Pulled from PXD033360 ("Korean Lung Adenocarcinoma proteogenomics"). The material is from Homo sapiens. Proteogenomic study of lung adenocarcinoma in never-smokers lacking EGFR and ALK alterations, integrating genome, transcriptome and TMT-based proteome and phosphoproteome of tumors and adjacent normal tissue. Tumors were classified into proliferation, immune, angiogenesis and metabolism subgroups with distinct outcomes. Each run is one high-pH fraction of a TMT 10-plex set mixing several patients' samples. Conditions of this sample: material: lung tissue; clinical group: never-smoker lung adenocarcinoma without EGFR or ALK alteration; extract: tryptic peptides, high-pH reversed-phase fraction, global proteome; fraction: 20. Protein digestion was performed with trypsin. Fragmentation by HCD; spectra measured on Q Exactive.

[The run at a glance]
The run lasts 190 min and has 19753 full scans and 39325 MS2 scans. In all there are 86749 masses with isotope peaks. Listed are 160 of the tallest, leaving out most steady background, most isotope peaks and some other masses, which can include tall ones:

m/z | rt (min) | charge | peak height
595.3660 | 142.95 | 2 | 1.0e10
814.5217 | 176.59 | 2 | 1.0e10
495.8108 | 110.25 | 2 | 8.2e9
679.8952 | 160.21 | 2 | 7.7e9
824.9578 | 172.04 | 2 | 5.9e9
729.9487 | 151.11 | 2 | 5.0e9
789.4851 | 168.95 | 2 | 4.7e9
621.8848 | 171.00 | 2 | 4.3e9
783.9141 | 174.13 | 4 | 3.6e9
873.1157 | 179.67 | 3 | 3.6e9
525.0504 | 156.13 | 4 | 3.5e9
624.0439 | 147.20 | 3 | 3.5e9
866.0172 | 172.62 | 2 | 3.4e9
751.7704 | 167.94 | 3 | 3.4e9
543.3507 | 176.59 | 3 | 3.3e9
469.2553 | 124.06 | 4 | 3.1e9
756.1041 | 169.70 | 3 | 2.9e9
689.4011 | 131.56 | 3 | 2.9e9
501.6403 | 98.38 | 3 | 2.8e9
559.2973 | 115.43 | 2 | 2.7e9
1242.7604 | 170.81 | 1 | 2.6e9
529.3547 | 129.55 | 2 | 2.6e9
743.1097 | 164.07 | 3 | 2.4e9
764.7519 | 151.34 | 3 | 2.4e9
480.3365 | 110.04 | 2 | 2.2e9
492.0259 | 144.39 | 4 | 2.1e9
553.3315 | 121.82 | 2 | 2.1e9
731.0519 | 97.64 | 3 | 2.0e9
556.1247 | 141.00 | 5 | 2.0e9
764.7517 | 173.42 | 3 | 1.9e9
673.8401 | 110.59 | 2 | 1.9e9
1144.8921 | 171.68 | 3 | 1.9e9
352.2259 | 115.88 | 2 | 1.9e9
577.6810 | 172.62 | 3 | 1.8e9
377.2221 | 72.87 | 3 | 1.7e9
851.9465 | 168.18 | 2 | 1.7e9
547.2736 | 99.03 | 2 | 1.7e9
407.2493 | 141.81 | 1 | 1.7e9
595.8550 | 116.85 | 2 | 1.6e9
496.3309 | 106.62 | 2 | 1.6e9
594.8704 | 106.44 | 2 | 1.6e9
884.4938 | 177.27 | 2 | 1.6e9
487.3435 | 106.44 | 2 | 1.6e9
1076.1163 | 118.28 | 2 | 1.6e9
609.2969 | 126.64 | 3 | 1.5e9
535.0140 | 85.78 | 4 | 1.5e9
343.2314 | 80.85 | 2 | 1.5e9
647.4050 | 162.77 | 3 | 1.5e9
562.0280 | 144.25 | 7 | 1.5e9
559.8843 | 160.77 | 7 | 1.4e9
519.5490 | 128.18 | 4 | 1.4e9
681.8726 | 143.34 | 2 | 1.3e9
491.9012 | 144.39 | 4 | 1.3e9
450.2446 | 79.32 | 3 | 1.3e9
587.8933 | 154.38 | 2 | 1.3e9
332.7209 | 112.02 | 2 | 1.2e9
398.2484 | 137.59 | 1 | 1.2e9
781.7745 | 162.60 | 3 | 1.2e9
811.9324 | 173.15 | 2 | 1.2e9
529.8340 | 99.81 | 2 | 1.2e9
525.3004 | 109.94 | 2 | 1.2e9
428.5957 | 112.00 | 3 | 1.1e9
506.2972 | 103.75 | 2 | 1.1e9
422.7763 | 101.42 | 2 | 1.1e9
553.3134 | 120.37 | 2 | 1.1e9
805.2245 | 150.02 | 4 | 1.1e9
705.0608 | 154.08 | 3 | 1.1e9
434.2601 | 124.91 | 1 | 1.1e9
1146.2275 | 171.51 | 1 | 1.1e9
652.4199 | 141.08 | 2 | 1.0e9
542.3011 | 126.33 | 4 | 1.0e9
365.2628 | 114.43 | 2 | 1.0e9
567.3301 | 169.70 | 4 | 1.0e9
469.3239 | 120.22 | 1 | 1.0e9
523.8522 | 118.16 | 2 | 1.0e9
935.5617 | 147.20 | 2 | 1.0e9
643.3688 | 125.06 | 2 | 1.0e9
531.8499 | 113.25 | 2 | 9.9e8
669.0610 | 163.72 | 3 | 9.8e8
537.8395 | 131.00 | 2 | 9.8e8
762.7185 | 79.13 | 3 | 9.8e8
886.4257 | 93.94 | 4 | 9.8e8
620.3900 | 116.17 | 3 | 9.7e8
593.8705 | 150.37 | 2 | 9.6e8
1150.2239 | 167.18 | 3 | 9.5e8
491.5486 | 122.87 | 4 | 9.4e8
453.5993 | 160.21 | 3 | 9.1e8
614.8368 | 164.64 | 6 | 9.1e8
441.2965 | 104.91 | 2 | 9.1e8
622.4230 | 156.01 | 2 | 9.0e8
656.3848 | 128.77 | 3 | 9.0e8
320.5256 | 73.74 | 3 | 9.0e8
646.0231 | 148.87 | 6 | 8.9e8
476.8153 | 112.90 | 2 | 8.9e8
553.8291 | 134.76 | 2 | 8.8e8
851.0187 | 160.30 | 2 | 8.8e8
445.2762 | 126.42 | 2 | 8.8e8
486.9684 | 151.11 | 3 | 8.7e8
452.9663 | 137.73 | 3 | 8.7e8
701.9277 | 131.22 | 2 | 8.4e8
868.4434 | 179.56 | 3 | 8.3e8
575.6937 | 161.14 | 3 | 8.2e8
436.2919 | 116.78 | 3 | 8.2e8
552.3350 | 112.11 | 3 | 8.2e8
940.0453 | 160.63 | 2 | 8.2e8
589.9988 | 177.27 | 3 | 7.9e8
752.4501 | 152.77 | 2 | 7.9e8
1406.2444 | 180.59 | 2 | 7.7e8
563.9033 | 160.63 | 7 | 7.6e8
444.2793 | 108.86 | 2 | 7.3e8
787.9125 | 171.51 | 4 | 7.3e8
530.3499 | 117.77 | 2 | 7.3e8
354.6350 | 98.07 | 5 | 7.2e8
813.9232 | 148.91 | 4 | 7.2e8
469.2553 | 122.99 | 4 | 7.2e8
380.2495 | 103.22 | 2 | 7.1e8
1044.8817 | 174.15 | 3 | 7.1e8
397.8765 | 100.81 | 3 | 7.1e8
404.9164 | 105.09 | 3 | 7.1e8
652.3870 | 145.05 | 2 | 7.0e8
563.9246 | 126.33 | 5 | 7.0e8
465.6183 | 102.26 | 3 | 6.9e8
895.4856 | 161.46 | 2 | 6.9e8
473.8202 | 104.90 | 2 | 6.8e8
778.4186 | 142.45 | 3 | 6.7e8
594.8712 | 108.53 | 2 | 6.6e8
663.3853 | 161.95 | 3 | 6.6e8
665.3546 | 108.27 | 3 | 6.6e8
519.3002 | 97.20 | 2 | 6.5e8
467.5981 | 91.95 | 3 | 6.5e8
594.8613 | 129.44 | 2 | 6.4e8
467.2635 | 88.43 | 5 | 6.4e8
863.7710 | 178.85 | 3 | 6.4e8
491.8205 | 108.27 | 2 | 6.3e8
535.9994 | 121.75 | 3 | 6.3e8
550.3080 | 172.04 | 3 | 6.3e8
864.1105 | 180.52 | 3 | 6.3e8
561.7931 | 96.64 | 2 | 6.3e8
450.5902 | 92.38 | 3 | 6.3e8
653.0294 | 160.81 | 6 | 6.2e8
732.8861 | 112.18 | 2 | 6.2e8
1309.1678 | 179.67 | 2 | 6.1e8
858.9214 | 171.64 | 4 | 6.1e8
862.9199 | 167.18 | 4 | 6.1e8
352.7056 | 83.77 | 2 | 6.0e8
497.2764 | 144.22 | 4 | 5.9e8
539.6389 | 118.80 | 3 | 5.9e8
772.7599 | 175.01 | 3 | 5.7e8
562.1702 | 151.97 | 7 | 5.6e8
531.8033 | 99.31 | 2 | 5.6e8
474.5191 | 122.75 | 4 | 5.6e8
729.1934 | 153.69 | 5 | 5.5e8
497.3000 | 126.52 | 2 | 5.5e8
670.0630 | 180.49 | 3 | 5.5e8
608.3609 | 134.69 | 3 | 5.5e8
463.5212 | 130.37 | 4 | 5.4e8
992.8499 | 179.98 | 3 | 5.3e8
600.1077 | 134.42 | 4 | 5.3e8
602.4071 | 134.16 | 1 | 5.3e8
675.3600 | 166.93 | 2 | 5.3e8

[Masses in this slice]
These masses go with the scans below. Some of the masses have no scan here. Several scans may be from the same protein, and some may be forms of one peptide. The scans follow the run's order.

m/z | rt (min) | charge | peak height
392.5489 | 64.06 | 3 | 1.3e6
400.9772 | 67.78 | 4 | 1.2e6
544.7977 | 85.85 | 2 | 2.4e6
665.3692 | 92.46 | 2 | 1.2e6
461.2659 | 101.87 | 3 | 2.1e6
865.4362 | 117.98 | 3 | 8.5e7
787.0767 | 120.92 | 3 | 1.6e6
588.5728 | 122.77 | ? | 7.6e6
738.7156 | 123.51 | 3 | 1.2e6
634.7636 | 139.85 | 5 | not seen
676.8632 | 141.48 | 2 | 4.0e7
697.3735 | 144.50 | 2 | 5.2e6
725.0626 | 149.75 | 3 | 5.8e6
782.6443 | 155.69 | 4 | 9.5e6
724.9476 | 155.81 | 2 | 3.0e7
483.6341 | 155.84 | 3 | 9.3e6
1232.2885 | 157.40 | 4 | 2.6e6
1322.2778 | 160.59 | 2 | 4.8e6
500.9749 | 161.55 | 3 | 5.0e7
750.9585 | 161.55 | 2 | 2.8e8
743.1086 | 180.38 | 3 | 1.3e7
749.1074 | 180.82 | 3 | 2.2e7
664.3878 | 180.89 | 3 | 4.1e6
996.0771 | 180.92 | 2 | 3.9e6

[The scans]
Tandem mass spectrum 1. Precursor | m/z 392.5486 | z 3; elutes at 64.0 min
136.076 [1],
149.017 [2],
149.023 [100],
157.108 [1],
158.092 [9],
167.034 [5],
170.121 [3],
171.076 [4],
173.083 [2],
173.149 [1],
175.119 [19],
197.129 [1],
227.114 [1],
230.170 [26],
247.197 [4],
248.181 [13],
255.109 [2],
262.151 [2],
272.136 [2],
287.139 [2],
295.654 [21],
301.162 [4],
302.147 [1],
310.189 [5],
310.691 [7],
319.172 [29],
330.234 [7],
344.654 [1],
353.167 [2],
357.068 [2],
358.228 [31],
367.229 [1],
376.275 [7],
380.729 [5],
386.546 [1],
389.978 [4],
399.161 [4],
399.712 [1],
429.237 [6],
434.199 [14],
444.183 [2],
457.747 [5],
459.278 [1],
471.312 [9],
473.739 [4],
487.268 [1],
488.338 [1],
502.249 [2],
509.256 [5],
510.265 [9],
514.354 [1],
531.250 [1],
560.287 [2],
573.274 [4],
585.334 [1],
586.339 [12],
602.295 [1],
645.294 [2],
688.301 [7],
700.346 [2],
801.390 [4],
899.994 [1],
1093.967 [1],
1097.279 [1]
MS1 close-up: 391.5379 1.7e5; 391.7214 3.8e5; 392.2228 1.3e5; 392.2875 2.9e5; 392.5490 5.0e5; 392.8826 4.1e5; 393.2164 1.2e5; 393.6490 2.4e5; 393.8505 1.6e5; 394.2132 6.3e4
Interpreted peaks: 157.108: y1-18; 158.092: y1-17; 175.119: y1; 230.170: intact tag; 262.151: y2; 272.136: internal-DR; 287.139: y5-17^2; 295.654: y5^2; 301.162: y3-18; 302.147: y3-17; 319.172: y3; 330.234: a1; 344.654: y6-17^2; 353.167: y6^2; 358.228: b1; 386.546: precursor-18^3; 429.237: b5^2; 434.199: y4; 444.183: internal-DRDG; 457.747: b6^2; 471.312: b2; 573.274: y5-17; 586.339: b3; 688.301: y6-17; 801.390: y7-17
Plausible peptides:
  [+229.1629]-QLDRDGSR, almost certain
Protein: Calcyphosin (CAPS, Q13938)

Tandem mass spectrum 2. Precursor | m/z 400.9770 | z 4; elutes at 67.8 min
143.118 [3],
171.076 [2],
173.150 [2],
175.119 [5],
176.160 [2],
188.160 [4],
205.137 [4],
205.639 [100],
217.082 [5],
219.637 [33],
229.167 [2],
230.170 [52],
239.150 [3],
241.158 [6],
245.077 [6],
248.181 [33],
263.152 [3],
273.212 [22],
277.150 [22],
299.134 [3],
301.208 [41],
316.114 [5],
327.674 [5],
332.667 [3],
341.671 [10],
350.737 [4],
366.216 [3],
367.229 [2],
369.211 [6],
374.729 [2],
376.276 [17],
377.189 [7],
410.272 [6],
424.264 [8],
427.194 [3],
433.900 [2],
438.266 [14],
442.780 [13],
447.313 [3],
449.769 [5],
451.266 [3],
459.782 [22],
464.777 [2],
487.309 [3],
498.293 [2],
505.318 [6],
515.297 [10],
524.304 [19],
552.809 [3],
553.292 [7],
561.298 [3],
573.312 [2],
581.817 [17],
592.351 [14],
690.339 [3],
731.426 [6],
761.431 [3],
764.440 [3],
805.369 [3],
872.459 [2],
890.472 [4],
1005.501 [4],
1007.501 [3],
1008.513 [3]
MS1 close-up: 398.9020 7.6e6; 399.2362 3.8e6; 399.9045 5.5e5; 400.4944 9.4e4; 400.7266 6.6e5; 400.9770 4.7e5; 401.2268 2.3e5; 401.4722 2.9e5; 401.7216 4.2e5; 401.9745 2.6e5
Interpreted peaks: 217.082: internal-SE; 219.637: b2^2; 230.170: intact tag; 245.077: internal-DE; 273.212: a1; 277.150: b3^2; 301.208: b1; 316.114: internal-DEA; 332.667: b4-18^2; 341.671: b4^2; 366.216: y4-17^2; 374.729: y4^2; 376.276: y1; 377.189: b5^2; 410.272: a2; 424.264: y5^2; 433.900: y9^3; 438.266: b2; 451.266: y6-17^2; 459.782: y6^2; 487.309: y2-18; 505.318: y2; 515.297: y7-18^2; 524.304: y7^2; 553.292: b3; 581.817: y8^2; 592.351: y3; 731.426: y4-17
Plausible peptides:
  [+229.1629]-AHDEAVRSEK[+229.1629] at M+1, almost certain
Protein: Pescadillo homolog (PES1, O00541)

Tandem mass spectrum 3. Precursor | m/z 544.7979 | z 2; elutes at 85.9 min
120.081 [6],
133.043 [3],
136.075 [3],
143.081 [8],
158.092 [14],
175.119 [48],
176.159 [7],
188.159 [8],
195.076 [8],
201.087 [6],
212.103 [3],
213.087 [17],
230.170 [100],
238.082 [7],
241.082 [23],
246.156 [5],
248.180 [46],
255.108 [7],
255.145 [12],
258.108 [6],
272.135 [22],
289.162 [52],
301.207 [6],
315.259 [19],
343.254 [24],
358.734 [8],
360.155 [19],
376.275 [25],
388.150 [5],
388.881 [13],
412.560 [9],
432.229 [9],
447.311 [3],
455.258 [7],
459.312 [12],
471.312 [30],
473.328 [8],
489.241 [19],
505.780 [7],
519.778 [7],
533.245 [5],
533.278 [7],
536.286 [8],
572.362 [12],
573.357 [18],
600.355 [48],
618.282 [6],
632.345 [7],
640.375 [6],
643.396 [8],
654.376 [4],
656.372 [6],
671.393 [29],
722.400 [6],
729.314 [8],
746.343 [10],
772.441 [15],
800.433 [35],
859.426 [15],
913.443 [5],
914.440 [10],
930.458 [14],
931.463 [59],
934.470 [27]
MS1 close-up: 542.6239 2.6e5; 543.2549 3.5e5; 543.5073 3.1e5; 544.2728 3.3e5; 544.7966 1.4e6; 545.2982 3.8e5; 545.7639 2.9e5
Interpreted peaks: 158.092: y1-17; 175.119: y1; 230.170: intact tag; 272.135: y2-17; 289.162: y2; 315.259: a1; 343.254: b1; 471.312: b2; 489.241: y4; 536.286: precursor-17^2; 572.362: a3; 600.355: b3; 618.282: y5; 643.396: a4; 671.393: b4; 729.314: y6-17; 746.343: y6; 772.441: a5; 800.433: b5
Plausible peptides:
  [+229.1629]-LQEAENR, almost certain
Protein: TATA element modulatory factor (TMF1, P82094)

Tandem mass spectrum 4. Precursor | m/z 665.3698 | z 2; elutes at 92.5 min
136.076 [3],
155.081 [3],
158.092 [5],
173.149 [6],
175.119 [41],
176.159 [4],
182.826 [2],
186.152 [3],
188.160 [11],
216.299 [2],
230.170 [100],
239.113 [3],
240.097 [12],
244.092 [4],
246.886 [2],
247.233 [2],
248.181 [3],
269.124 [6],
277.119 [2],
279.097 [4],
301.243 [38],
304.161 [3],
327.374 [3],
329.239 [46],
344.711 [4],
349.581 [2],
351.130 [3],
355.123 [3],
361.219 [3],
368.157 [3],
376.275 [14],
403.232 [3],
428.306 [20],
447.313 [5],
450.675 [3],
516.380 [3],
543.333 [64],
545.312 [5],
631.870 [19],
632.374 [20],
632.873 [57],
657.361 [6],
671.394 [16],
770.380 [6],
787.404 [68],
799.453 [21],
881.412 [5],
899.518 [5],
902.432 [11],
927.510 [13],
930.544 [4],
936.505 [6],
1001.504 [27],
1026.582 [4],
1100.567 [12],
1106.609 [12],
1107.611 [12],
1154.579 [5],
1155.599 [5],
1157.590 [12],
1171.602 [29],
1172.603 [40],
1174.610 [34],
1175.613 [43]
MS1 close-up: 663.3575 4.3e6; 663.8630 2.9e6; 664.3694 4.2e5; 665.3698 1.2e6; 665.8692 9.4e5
Interpreted peaks: 158.092: y1-17; 175.119: y1; 230.170: intact tag; 244.092: internal-DQ; 301.243: a1; 304.161: y2; 329.239: b1; 403.232: y3; 428.306: b2; 543.333: b3; 671.394: b4; 770.380: y6-17; 787.404: y6; 799.453: b5; 899.518: a6; 902.432: y7; 927.510: b6; 1001.504: y8; 1026.582: b7
Plausible peptides:
  [+229.1629]-VVDQQQVER, almost certain
Protein: Transcriptional regulator ATRX (ATRX, P46100)

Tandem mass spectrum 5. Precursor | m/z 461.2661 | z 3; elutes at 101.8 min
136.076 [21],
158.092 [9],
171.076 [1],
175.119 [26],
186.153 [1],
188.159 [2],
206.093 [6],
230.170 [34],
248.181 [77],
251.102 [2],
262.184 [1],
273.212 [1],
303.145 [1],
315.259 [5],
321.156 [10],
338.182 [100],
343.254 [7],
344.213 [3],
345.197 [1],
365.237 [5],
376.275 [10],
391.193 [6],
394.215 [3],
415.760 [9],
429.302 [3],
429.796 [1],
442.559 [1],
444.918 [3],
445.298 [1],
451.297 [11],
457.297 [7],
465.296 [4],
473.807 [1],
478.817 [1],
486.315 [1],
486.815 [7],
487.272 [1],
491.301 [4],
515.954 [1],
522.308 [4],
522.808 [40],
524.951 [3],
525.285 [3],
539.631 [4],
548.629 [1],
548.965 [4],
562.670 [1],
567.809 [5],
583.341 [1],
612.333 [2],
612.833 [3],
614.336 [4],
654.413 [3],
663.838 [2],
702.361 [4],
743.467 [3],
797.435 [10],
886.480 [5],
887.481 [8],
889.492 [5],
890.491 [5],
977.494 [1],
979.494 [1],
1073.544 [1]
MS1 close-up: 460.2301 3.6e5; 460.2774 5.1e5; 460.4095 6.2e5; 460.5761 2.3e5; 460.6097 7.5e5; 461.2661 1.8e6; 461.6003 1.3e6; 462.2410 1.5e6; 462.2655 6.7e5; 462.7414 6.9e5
Interpreted peaks: none made
Plausible peptides: no reliable match

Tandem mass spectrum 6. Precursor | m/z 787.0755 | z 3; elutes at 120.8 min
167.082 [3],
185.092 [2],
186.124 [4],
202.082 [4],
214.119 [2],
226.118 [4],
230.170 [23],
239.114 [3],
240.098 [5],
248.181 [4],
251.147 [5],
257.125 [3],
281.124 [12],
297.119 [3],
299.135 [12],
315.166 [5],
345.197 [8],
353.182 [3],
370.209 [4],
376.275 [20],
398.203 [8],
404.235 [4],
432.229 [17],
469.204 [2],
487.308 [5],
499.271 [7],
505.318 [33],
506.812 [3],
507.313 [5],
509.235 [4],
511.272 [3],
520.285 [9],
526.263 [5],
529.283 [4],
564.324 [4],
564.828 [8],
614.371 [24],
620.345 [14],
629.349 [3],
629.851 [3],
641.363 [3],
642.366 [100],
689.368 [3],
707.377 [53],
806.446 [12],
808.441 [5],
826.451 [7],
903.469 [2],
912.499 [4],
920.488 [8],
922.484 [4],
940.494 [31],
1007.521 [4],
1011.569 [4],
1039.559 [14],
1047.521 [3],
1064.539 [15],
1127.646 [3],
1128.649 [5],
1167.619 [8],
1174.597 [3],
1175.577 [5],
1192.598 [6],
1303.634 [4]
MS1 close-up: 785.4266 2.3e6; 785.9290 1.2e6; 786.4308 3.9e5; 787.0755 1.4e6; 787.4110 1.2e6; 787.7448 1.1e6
Interpreted peaks: 167.082: internal-SP-18; 185.092: internal-SP; 186.124: internal-NV-28; 202.082: internal-SN; 214.119: internal-NV; 230.170: intact tag; 257.125: internal-QQ; 281.124: internal-PSN-18; 299.135: internal-PSN; 345.197: b1; 376.275: y1; 398.203: internal-PSNV; 404.235: a2; 432.229: b2; 487.308: y2-18; 505.318: y2; 511.272: b3-18; 526.263: internal-PSNVQ; 529.283: b3; 614.371: a4; 620.345: y3; 642.366: b4; 689.368: y4-18; 707.377: y4; 806.446: y5; 808.441: b6-18; 826.451: b6; 903.469: y6-17; 912.499: a7; 920.488: y6; 922.484: b7-18; 940.494: b7; 1007.521: y7; 1011.569: a8; 1039.559: b8; 1047.521: y8-17; 1064.539: y8; 1167.619: b9; 1174.597: y9-18; 1175.577: y9-17; 1192.598: y9; 1303.634: y10-17
Plausible peptides:
  [+229.1629]-DSPLPSNVQQGSNVSDEK[+229.1629], almost certain
Protein: TBC1 domain family member 8B (TBC1D8B, Q0IIM8)

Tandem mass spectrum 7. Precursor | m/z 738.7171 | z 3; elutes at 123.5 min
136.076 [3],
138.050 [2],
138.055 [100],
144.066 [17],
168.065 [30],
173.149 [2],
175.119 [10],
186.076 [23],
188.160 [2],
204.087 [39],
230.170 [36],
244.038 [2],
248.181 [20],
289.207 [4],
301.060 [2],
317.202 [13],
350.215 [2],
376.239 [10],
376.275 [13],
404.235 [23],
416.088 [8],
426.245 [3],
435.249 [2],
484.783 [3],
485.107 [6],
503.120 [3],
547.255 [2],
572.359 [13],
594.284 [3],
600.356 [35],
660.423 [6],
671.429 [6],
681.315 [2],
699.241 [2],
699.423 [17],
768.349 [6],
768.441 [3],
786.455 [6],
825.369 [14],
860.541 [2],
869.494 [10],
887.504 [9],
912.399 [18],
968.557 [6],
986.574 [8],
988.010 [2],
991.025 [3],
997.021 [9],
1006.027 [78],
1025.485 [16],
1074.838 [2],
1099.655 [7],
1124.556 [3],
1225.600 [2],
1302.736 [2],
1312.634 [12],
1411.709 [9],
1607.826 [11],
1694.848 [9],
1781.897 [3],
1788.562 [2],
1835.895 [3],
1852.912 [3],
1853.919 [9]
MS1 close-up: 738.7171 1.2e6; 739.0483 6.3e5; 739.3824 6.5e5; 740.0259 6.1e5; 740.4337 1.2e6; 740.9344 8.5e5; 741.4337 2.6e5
Interpreted peaks: 138.055: HexNAc fragment; 144.066: HexNAc fragment; 168.065: HexNAc-2H2O; 175.119: y1; 186.076: HexNAc-H2O; 204.087: HexNAc; 230.170: intact tag; 289.207: a1; 317.202: b1; 376.239: a2; 404.235: b2; 572.359: a4; 594.284: y6; 600.356: b4; 671.429: a5; 681.315: y7; 699.423: b5; 768.349: y8; 768.441: b6-18; 786.455: b6; 825.369: y9; 869.494: b7-18; 887.504: b7; 912.399: y10; 968.557: b8-18; 986.574: b8; 1006.027: Y0^2; 1025.485: y11; 1099.655: b9; 1124.556: y12; 1225.600: y13; 1312.634: y14; 1411.709: y15; 1607.826: y17; 1694.848: y18
Plausible peptides:
  [+229.1629]-SSPVVSTVLSGSSGSSSTR, carrying O-linked sugar of composition HexNAc1 (+203.079 Da) at an undetermined site, highly likely
Protein: Protein transport protein Sec24B (SEC24B, O95487)

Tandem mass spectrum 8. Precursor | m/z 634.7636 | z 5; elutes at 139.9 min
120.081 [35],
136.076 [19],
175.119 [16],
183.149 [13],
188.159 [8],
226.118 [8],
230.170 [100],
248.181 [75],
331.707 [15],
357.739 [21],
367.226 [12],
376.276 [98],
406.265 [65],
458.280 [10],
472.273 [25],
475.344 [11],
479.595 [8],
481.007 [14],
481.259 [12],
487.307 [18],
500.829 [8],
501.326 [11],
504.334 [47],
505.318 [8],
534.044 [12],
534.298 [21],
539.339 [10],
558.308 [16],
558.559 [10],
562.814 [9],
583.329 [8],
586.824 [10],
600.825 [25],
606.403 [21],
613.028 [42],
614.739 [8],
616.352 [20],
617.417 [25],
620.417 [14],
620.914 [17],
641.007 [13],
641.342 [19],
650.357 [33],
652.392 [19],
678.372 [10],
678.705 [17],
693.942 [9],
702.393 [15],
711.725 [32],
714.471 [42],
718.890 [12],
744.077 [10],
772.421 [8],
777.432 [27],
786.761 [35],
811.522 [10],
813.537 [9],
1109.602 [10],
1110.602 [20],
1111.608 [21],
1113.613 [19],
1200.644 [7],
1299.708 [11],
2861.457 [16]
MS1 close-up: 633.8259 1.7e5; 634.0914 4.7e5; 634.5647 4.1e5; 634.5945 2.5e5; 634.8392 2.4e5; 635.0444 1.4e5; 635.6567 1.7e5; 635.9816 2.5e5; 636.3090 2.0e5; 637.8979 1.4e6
Interpreted peaks: 226.118: internal-PQ; 230.170: intact tag; 357.739: y4^2; 376.276: y1; 406.265: y5^2; 458.280: b2; 472.273: b6^2; 479.595: b11^3; 487.307: y2-17; 504.334: y2; 600.825: b9^2; 617.417: y3; 641.007: b15^3; 641.342: b15^3+i; 650.357: b10^2; 678.705: b16^3; 711.725: b17^3; 714.471: y4; 718.890: b11^2; 744.077: b18^3; 786.761: b19^3; 811.522: y5; 1200.644: b9; 1299.708: b10
Plausible peptides:
  [+229.1629]-IDRLTDEGAVHVNDRIVPQPPLQK[+229.1629] at M+1, almost certain
Protein: Protein transport protein Sec24B (SEC24B, O95487)

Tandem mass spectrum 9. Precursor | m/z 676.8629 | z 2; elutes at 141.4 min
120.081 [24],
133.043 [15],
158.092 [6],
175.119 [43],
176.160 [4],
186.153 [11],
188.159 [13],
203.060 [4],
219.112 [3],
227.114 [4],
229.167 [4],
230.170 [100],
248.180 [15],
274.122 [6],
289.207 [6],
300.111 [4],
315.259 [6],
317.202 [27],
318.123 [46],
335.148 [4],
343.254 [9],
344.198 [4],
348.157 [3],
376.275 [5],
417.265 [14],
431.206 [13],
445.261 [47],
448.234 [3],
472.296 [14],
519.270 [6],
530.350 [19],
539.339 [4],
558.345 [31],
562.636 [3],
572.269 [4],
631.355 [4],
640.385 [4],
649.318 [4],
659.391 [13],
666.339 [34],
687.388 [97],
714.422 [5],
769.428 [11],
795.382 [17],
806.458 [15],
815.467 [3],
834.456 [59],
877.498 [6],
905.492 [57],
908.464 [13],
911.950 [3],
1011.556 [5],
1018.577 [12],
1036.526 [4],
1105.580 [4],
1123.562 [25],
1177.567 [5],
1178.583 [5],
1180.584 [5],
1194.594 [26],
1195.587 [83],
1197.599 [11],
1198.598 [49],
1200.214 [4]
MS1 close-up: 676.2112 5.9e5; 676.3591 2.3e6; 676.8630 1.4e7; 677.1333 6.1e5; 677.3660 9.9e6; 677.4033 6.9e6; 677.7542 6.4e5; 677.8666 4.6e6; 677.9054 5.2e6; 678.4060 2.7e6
Interpreted peaks: 120.081: immonium F; 133.043: immonium C(cam); 158.092: y1-17; 175.119: y1; 219.112: internal-FA; 230.170: intact tag; 274.122: internal-LC[+57.0215]; 289.207: a1; 317.202: b1; 318.123: y2-17; 335.148: y2; 348.157: internal-EFA; 417.265: a2; 431.206: y3-17; 445.261: b2; 448.234: y3; 519.270: y4; 530.350: a3; 558.345: b3; 649.318: y5-17; 659.391: a4; 666.339: y5; 687.388: b4; 795.382: y6; 806.458: a5; 834.456: b5; 877.498: a6; 905.492: b6; 908.464: y7; 1018.577: b7; 1036.526: y8
Plausible peptides:
  [+229.1629]-SQIEFALC[+57.0215]R, almost certain
Protein: Endoplasmic reticulum aminopeptidase 1 (ERAP1, Q9NZ08)
Likely co-fragmented peptide: [+229.1629]-IELETYK[+229.1629] (2+), giving 376.275: y1; 472.296: b2; 539.339: y2; 640.385: y3; 714.422: b4; 769.428: y4; 815.467: b5; 1011.556: y6

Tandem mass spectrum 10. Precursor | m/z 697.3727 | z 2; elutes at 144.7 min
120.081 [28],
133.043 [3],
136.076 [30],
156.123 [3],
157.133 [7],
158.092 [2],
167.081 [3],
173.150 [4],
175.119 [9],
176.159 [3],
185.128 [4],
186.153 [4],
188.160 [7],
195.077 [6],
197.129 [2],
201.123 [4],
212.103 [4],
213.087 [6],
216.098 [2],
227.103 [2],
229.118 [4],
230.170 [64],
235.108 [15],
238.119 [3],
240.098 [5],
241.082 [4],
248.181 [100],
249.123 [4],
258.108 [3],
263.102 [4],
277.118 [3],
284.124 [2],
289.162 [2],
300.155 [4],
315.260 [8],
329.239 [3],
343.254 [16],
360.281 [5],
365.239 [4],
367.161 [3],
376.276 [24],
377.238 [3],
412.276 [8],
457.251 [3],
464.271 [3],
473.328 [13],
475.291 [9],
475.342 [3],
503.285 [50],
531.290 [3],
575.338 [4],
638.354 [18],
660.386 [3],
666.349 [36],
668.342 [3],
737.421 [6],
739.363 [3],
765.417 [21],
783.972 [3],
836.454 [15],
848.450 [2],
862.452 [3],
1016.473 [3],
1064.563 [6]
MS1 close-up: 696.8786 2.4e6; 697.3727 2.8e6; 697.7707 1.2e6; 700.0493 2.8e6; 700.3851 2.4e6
Interpreted peaks: none made
Plausible peptides: unknown

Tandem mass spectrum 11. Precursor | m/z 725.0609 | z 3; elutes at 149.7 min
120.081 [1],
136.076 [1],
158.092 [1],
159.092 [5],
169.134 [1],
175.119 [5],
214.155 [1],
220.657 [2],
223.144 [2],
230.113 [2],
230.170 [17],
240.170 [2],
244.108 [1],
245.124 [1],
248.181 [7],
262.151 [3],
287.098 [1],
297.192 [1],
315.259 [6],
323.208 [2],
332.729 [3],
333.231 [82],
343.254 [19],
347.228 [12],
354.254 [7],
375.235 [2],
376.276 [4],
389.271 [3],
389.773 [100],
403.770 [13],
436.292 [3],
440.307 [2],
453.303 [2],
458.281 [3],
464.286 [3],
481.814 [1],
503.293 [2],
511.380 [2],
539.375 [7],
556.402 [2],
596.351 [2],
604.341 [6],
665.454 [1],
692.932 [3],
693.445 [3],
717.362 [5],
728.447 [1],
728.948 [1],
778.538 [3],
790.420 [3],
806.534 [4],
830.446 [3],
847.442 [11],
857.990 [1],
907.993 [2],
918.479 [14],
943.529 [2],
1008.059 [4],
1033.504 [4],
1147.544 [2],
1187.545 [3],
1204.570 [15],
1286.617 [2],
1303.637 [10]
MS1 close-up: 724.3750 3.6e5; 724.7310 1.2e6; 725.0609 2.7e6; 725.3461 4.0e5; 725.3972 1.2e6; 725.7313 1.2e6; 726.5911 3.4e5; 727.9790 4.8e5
Interpreted peaks: 158.092: y1-17; 159.092: immonium W; 175.119: y1; 230.170: intact tag; 245.124: y2-17; 262.151: y2; 287.098: internal-GND; 315.259: a1; 343.254: b1; 375.235: y3; 440.307: b2; 503.293: y4; 511.380: a3; 539.375: b3; 604.341: y5; 693.445: b5-64; 790.420: y6; 806.534: b6-64; 847.442: y7; 918.479: y8; 1033.504: y9; 1147.544: y10; 1187.545: y11-17; 1204.570: y11; 1286.617: y12-17; 1303.637: y12
Plausible peptides:
  [+229.1629]-IPVM[+15.9949]ALVGNDAGWTQISR, almost certain
Protein: 2-hydroxyacyl-CoA lyase 2 (ILVBL, A1L0T0)

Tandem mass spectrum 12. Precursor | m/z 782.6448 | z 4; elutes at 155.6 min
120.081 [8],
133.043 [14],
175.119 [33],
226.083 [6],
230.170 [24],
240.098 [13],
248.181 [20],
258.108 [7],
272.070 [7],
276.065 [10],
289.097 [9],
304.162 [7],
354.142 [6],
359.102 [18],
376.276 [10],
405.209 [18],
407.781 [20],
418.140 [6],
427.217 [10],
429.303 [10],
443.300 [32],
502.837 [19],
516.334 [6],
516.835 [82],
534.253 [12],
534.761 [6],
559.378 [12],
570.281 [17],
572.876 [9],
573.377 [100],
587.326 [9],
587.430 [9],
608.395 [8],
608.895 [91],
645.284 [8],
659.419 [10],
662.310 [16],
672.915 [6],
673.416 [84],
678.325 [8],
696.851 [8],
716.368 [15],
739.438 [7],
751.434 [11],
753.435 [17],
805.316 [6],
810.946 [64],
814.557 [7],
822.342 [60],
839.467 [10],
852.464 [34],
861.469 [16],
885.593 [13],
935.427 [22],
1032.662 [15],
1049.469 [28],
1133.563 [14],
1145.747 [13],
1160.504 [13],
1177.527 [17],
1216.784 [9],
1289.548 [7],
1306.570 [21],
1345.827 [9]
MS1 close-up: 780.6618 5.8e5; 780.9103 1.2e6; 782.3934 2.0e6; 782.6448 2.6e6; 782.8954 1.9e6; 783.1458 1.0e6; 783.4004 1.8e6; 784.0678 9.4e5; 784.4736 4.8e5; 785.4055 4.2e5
Interpreted peaks: 120.081: immonium F; 133.043: immonium C(cam); 175.119: y1; 230.170: intact tag; 240.098: internal-EQ-18; 258.108: internal-EQ; 276.065: internal-C[+57.0215]D; 289.097: internal-C[+57.0215]Q; 304.162: y2; 405.209: y3; 407.781: b3^2; 418.140: internal-C[+57.0215]QE; 443.300: b4^2; 516.835: b5^2; 534.253: y4; 573.377: b6^2; 587.430: b1; 608.895: b7^2; 645.284: y5-17; 662.310: y5; 673.416: b8^2; 753.435: b9^2; 805.316: y6-17; 810.946: b10^2; 814.557: b3; 822.342: y6; 852.464: b11-18^2; 861.469: b11^2; 885.593: b4; 935.427: y7; 1032.662: b5; 1049.469: y8; 1145.747: b6; 1160.504: y9-17; 1177.527: y9; 1216.784: b7; 1289.548: y10-17; 1306.570: y10; 1345.827: b8
Plausible peptides:
  [+229.1629]-K[+229.1629]VQAFLAEC[+57.0215]DTVEQNIC[+57.0215]QETER at M+1, almost certain
Protein: BAG family molecular chaperone regulator 1 (BAG1, Q99933)

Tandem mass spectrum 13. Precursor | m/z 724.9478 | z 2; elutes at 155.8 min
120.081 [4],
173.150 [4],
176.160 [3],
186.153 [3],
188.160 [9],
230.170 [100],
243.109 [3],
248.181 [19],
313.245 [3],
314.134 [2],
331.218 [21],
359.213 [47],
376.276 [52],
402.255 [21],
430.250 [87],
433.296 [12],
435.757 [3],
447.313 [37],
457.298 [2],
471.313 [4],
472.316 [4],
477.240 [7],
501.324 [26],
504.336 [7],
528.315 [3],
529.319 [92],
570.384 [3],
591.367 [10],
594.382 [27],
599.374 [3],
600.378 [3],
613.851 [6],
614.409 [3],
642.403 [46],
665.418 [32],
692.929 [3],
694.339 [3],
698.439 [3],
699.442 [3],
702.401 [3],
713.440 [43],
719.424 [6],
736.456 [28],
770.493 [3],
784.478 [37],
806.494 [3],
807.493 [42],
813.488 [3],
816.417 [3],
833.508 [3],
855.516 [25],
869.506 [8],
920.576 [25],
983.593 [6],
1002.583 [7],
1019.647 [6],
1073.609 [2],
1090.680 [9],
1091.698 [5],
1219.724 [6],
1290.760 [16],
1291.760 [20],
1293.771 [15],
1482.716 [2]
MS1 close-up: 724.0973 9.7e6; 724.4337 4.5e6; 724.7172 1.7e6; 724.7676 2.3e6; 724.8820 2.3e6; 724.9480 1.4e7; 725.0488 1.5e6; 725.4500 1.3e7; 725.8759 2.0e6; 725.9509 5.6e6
Interpreted peaks: 120.081: immonium F; 230.170: intact tag; 331.218: a1; 359.213: b1; 376.276: y1; 402.255: a2; 430.250: b2; 447.313: y2; 501.324: a3; 529.319: b3; 594.382: y3; 614.409: a4; 642.403: b4; 665.418: y4; 713.440: b5; 719.424: y5-17; 736.456: y5; 784.478: b6; 807.493: y6; 855.516: b7; 920.576: y7; 1002.583: b8; 1019.647: y8; 1090.680: y9
Plausible peptides:
  [+229.1629]-EAVIAAAFAK[+229.1629], almost certain
Protein: Calcyphosin (CAPS, Q13938)

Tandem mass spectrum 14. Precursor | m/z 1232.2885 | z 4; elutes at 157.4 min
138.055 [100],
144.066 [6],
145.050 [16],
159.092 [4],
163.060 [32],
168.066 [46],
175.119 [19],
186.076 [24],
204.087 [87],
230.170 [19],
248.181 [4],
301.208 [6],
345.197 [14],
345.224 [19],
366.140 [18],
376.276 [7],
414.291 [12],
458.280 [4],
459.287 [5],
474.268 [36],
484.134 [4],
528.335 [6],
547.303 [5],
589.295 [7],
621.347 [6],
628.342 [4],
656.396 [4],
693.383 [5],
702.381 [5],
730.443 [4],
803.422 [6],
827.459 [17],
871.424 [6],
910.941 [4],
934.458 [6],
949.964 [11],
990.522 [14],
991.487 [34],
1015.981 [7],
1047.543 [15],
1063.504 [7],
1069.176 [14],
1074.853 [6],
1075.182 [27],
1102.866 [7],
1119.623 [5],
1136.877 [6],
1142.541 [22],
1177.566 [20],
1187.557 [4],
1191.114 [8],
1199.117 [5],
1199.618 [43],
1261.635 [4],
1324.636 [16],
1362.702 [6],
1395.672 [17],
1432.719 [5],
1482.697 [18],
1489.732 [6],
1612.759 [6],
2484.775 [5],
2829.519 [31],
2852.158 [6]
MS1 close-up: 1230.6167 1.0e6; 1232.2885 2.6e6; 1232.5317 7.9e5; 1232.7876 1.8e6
Interpreted peaks: 138.055: HexNAc fragment; 144.066: HexNAc fragment; 159.092: immonium W; 168.066: HexNAc-2H2O; 175.119: y1; 186.076: HexNAc-H2O; 204.087: HexNAc; 230.170: intact tag; 301.208: b1; 345.224: y3; 366.140: HexHexNAc; 414.291: b2; 474.268: y4; 528.335: b3; 589.295: y5; 656.396: b4; 702.381: y6; 803.422: y7; 827.459: b6; 934.458: y8; 949.964: b16^2; 990.522: b7; 991.487: y9; 1047.543: b8; 1074.853: Y0^3; 1075.182: Y0^3+i; 1142.541: Y1^3; 1177.566: y10; 1324.636: y11; 1395.672: y12; 1432.719: b11; 1482.697: y13; 1489.732: b12
Plausible peptides:
  [+229.1629]-AINQGNYGWQAGN[+1702.5813]HSAFWGMTLDEGIR at M+1, highly likely
Protein: Tubulointerstitial nephritis antigen-like (TINAGL1, Q9GZM7)

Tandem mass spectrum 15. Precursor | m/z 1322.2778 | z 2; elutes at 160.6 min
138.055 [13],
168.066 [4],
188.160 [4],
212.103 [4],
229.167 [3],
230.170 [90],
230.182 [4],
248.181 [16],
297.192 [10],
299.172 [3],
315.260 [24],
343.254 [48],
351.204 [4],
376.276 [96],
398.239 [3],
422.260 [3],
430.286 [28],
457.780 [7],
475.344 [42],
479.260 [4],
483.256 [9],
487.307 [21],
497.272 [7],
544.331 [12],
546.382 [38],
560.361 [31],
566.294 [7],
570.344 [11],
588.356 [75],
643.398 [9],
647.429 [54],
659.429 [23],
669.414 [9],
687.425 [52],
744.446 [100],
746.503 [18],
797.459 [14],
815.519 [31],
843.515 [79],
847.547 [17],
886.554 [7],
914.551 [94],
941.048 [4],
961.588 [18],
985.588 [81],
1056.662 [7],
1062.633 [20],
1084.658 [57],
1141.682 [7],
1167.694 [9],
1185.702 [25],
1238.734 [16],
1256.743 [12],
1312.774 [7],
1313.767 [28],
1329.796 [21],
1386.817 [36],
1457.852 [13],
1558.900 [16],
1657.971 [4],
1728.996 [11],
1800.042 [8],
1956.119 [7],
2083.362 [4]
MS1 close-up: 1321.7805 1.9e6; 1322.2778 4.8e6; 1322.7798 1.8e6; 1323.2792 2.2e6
Interpreted peaks: 212.103: internal-GPG; 230.170: intact tag; 299.172: internal-GVAA; 315.260: a1; 343.254: b1; 376.276: y1; 430.286: b2; 475.344: y2; 483.256: internal-PGLTN; 487.307: b3; 546.382: y3; 560.361: a4; 570.344: b4-18; 588.356: b4; 647.429: y4; 659.429: a5; 669.414: b5-18; 687.425: b5; 744.446: b6; 746.503: y5; 815.519: a7; 843.515: b7; 847.547: y6; 886.554: a8; 914.551: b8; 941.048: y18-18^2; 961.588: y7; 985.588: b9; 1056.662: a10; 1062.633: y8; 1084.658: b10; 1167.694: b11-18; 1185.702: b11; 1238.734: b12-18; 1256.743: b12; 1312.774: precursor-18^2; 1313.767: b13; 1329.796: y11; 1386.817: y12; 1457.852: y13; 1558.900: y14; 1657.971: y15; 1728.996: y16; 1800.042: y17; 1956.119: y19
Plausible peptides:
  [+229.1629]-LSGTVGVAAVTAGPGLTNTVTAVK[+229.1629] at M+1, almost certain
Protein: 2-hydroxyacyl-CoA lyase 2 (ILVBL, A1L0T0)

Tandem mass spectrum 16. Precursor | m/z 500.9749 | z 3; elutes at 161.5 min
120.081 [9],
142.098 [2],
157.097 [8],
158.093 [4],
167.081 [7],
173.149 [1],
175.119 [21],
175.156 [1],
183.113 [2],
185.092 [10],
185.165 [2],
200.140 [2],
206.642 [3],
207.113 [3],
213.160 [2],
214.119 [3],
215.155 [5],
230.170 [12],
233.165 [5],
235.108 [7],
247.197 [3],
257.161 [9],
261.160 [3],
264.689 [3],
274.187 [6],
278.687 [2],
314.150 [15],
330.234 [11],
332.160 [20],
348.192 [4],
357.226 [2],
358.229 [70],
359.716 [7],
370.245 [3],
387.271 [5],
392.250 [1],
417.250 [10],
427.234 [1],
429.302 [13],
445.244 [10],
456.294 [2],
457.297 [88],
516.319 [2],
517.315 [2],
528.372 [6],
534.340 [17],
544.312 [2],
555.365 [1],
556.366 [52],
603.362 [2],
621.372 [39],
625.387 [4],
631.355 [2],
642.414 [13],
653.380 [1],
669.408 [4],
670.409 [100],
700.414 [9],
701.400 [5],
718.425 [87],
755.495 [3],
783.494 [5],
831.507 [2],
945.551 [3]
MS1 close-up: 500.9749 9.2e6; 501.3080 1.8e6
Interpreted peaks: 120.081: immonium F; 157.097: internal-PS-28; 158.093: y1-17; 167.081: internal-PS-18; 175.119: y1; 185.092: internal-PS; 185.165: internal-IV-28; 207.113: internal-SF-28; 213.160: internal-IV; 214.119: internal-VN; 230.170: intact tag; 233.165: internal-FI-28; 235.108: internal-SF; 257.161: y2-17; 261.160: internal-FI; 274.187: y2; 314.150: internal-PSF-18; 330.234: a1; 332.160: internal-PSF; 348.192: internal-SFI; 358.229: b1; 359.716: y6^2; 370.245: y3-17; 387.271: y3; 429.302: a2; 445.244: internal-IPSF; 457.297: b2; 517.315: y4-17; 528.372: a3; 534.340: y4; 544.312: internal-PSFIV; 556.366: b3; 603.362: y5-18; 621.372: y5; 642.414: a4; 653.380: b4-17; 670.409: b4; 700.414: y6-18; 701.400: y6-17; 718.425: y6; 755.495: a5; 783.494: b5; 831.507: y7; 945.551: y8
Plausible peptides:
  [+229.1629]-QVVNIPSFIVR, almost certain
Protein: Small ribosomal subunit protein uS4 (RPS9, P46781)

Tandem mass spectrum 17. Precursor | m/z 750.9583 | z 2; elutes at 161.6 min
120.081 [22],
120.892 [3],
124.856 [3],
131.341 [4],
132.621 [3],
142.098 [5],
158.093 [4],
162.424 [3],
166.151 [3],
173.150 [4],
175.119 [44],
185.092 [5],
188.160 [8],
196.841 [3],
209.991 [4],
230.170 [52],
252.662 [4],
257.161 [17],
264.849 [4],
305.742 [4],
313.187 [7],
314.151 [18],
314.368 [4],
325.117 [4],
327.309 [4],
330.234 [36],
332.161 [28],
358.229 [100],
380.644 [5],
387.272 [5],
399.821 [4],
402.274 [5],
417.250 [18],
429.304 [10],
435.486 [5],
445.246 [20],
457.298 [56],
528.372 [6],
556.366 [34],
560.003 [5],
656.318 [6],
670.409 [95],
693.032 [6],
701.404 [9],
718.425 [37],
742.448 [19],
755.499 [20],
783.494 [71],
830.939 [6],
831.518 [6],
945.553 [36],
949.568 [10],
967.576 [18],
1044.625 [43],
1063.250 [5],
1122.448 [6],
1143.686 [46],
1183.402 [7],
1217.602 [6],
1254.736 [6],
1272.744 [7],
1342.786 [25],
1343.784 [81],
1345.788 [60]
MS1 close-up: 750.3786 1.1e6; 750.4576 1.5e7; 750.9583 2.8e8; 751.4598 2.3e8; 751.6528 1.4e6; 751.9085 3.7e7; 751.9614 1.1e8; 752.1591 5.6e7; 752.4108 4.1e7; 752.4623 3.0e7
The same neutral mass as scan 16, at another charge and at about the same time. The peaks in common include scan 16's b2, b3, b4, b5, y1, y3, y6 and y8.
Interpreted peaks: 120.081: immonium F; 158.093: y1-17; 175.119: y1; 185.092: internal-PS; 230.170: intact tag; 257.161: y2-17; 313.187: internal-VVN; 314.151: internal-PSF-18; 330.234: a1; 332.161: internal-PSF; 358.229: b1; 387.272: y3; 429.304: a2; 445.246: internal-IPSF; 457.298: b2; 528.372: a3; 556.366: b3; 670.409: b4; 701.404: y6-17; 718.425: y6; 742.448: precursor-17^2; 755.499: a5; 783.494: b5; 945.553: y8; 949.568: b7-18; 967.576: b7; 1044.625: y9; 1143.686: y10
Plausible peptides:
  [+229.1629]-QVVNIPSFIVR, almost certain
Protein: Small ribosomal subunit protein uS4 (RPS9, P46781)

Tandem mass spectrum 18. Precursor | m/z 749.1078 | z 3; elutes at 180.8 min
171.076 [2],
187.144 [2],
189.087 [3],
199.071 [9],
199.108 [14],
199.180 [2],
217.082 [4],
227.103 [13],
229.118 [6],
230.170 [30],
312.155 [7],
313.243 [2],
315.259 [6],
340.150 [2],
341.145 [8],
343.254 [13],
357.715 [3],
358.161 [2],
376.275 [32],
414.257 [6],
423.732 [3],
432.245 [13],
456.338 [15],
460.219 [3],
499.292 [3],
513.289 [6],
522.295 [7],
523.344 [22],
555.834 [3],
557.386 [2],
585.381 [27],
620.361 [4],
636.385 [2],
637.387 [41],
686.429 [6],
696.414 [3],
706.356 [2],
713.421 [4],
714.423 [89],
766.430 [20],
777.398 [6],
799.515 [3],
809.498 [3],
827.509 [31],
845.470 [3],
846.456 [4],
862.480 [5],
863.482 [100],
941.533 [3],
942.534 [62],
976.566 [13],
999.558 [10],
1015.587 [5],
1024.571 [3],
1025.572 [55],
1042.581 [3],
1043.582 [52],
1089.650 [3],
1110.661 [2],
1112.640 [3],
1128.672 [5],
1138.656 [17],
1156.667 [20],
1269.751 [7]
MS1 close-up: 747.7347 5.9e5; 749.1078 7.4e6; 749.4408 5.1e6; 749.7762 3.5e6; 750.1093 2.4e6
Interpreted peaks: 189.087: internal-DT-28; 199.071: internal-DT-18; 199.108: internal-PE-28; 217.082: internal-DT; 227.103: internal-PE; 229.118: internal-ID; 230.170: intact tag; 315.259: a1; 340.150: internal-EID-18; 341.145: internal-PEN; 343.254: b1; 358.161: internal-EID; 376.275: y1; 423.732: y5-17^2; 432.245: y5^2; 456.338: b2; 523.344: y2; 557.386: a3; 585.381: b3; 620.361: y3-17; 637.387: y3; 686.429: a4; 696.414: b4-18; 714.423: b4; 766.430: y4; 799.515: a5; 809.498: b5-18; 827.509: b5; 845.470: y5-18; 846.456: y5-17; 863.482: y5; 942.534: b6; 976.566: y6; 1015.587: a7; 1025.572: b7-18; 1043.582: b7; 1089.650: y7; 1128.672: a8; 1138.656: b8-18; 1156.667: b8; 1269.751: b9
Plausible peptides:
  [+229.1629]-ILEEIDTLILPENFK[+229.1629], almost certain
Protein: BAG family molecular chaperone regulator 1 (BAG1, Q99933)

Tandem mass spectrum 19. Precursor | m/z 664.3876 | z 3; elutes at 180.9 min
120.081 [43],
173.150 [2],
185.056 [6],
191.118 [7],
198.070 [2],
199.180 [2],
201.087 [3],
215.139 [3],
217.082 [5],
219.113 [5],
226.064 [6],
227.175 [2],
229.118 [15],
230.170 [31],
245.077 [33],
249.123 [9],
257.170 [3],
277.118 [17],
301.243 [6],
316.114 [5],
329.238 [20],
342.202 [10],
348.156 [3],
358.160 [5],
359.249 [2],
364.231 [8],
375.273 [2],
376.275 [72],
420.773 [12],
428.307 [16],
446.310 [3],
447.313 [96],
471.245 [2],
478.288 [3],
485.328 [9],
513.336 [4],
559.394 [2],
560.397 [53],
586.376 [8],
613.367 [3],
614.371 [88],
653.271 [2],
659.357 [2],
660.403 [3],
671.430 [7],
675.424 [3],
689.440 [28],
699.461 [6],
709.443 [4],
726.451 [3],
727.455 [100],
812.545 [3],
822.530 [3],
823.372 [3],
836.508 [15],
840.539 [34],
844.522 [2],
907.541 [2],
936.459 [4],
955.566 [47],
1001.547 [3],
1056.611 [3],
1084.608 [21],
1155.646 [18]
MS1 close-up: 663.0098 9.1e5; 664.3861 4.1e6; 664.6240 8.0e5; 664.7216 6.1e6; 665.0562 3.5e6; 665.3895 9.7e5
Interpreted peaks: 120.081: immonium F; 191.118: internal-AF-28; 199.180: internal-LL-28; 201.087: internal-EA; 217.082: internal-DE-28; 219.113: internal-AF; 227.175: internal-LL; 229.118: internal-LD; 230.170: intact tag; 245.077: internal-DE; 249.123: internal-FE-28; 277.118: internal-FE; 301.243: a1; 316.114: internal-DEA; 329.238: b1; 342.202: internal-LLD; 348.156: internal-EAF; 358.160: internal-LDE; 359.249: y1-17; 376.275: y1; 428.307: b2; 447.313: y2; 471.245: internal-ELLD; 485.328: b3; 560.397: y3; 586.376: a4; 614.371: b4; 671.430: y4-18; 689.440: y4; 699.461: a5; 709.443: b5-18; 727.455: b5; 812.545: a6; 822.530: b6-18; 836.508: y5; 840.539: b6; 907.541: y6; 955.566: b7; 1056.611: a8; 1084.608: b8; 1155.646: b9
Plausible peptides:
  [+229.1629]-VVGELLDEAFELAK[+229.1629], almost certain
Protein: L-serine dehydratase/L-threonine deaminase (SDS, P20132)

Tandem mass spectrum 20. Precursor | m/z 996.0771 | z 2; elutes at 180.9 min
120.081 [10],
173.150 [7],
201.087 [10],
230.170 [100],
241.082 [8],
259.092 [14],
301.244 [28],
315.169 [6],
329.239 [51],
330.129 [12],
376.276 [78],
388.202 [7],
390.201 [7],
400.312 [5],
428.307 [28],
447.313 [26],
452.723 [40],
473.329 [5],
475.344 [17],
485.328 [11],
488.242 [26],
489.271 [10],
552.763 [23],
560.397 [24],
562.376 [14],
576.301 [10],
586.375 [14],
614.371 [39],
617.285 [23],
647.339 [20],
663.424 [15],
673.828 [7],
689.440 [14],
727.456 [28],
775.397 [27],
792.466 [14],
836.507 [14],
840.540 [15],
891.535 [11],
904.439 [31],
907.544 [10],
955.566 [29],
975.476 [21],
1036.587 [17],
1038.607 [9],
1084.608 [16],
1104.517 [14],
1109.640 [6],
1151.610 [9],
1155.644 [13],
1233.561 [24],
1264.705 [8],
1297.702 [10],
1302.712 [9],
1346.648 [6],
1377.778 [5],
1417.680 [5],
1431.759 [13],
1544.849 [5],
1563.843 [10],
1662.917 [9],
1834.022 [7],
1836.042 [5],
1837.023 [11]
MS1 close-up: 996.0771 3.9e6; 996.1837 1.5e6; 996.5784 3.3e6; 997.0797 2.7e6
Same neutral mass as scan 19, in a different charge state and at about the same time. The peaks in common include scan 19's b8, b9, y1, y2, y3, y4, y5 and y6.
Interpreted peaks: 120.081: immonium F; 201.087: internal-EA; 230.170: intact tag; 301.244: a1; 329.239: b1; 376.276: y1; 390.201: internal-FEL; 400.312: a2; 428.307: b2; 447.313: y2; 485.328: b3; 560.397: y3; 586.375: a4; 614.371: b4; 689.440: y4; 727.456: b5; 836.507: y5; 840.540: b6; 907.544: y6; 955.566: b7; 1036.587: y7; 1084.608: b8; 1151.610: y8; 1155.644: b9; 1264.705: y9; 1302.712: b10; 1377.778: y10; 1431.759: b11; 1544.849: b12; 1563.843: y12; 1662.917: y13
Plausible peptides:
  [+229.1629]-VVGELLDEAFELAK[+229.1629], almost certain
Protein: L-serine dehydratase/L-threonine deaminase (SDS, P20132)

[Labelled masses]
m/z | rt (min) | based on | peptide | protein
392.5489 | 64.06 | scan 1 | [+229.1629]-QLDRDGSR | CAPS
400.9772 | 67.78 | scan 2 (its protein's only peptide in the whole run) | [+229.1629]-AHDEAVRSEK[+229.1629] at M+1 | PES1 (rests on one peptide)
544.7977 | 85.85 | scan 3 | [+229.1629]-LQEAENR | TMF1
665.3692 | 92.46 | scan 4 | [+229.1629]-VVDQQQVER | ATRX
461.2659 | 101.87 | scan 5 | unlabelled | -
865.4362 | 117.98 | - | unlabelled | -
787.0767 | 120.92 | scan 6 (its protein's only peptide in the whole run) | [+229.1629]-DSPLPSNVQQGSNVSDEK[+229.1629] | TBC1D8B (rests on one peptide)
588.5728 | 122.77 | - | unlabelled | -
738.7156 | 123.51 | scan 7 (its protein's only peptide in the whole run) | [+229.1629]-SSPVVSTVLSGSSGSSSTR and O-linked sugar of composition HexNAc1 (+203.079 Da), position not fixed by the fragments | SEC24B (rests on one peptide)
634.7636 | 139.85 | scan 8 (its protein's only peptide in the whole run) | [+229.1629]-IDRLTDEGAVHVNDRIVPQPPLQK[+229.1629] at M+1 | SEC24B (rests on one peptide)
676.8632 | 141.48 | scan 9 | [+229.1629]-SQIEFALC[+57.0215]R | ERAP1
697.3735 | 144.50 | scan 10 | unlabelled | -
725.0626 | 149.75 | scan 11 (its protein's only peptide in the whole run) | [+229.1629]-IPVM[+15.9949]ALVGNDAGWTQISR | ILVBL (rests on one peptide)
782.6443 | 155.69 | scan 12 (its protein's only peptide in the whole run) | [+229.1629]-K[+229.1629]VQAFLAEC[+57.0215]DTVEQNIC[+57.0215]QETER at M+1 | BAG1 (rests on one peptide)
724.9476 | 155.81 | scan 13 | [+229.1629]-EAVIAAAFAK[+229.1629] | CAPS
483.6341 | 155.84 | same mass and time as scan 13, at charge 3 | [+229.1629]-EAVIAAAFAK[+229.1629] | CAPS
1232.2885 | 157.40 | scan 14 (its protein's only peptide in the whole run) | [+229.1629]-AINQGNYGWQAGN[+1702.5813]HSAFWGMTLDEGIR at M+1 | TINAGL1 (rests on one peptide)
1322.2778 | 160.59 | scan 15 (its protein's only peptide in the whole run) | [+229.1629]-LSGTVGVAAVTAGPGLTNTVTAVK[+229.1629] at M+1 | ILVBL (rests on one peptide)
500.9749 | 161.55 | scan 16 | [+229.1629]-QVVNIPSFIVR | RPS9
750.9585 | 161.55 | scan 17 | [+229.1629]-QVVNIPSFIVR | RPS9
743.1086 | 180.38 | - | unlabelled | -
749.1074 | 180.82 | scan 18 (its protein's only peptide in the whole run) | [+229.1629]-ILEEIDTLILPENFK[+229.1629] | BAG1 (rests on one peptide)
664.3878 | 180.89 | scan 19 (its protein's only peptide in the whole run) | [+229.1629]-VVGELLDEAFELAK[+229.1629] | SDS (rests on one peptide)
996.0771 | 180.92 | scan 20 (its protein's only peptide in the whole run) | [+229.1629]-VVGELLDEAFELAK[+229.1629] | SDS (rests on one peptide)

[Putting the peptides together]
- Scans 1 and 13: 2 peptides of Calcyphosin (CAPS, Q13938). These scans cover residues 118-125 and 181-190 of its 275 residues.
- Scans 7 and 8: 2 peptides of Protein transport protein Sec24B (SEC24B, O95487). These scans cover residues 310-328 and 1124-1147 of its 1268 residues.
- Scans 11 and 15: 2 peptides of 2-hydroxyacyl-CoA lyase 2 (ILVBL, A1L0T0). These scans cover residues 111-134 and 539-556 of its 632 residues.
- Scans 12 and 18: 2 peptides of BAG family molecular chaperone regulator 1 (BAG1, Q99933). These scans cover residues 288-302 and 314-335 of its 345 residues.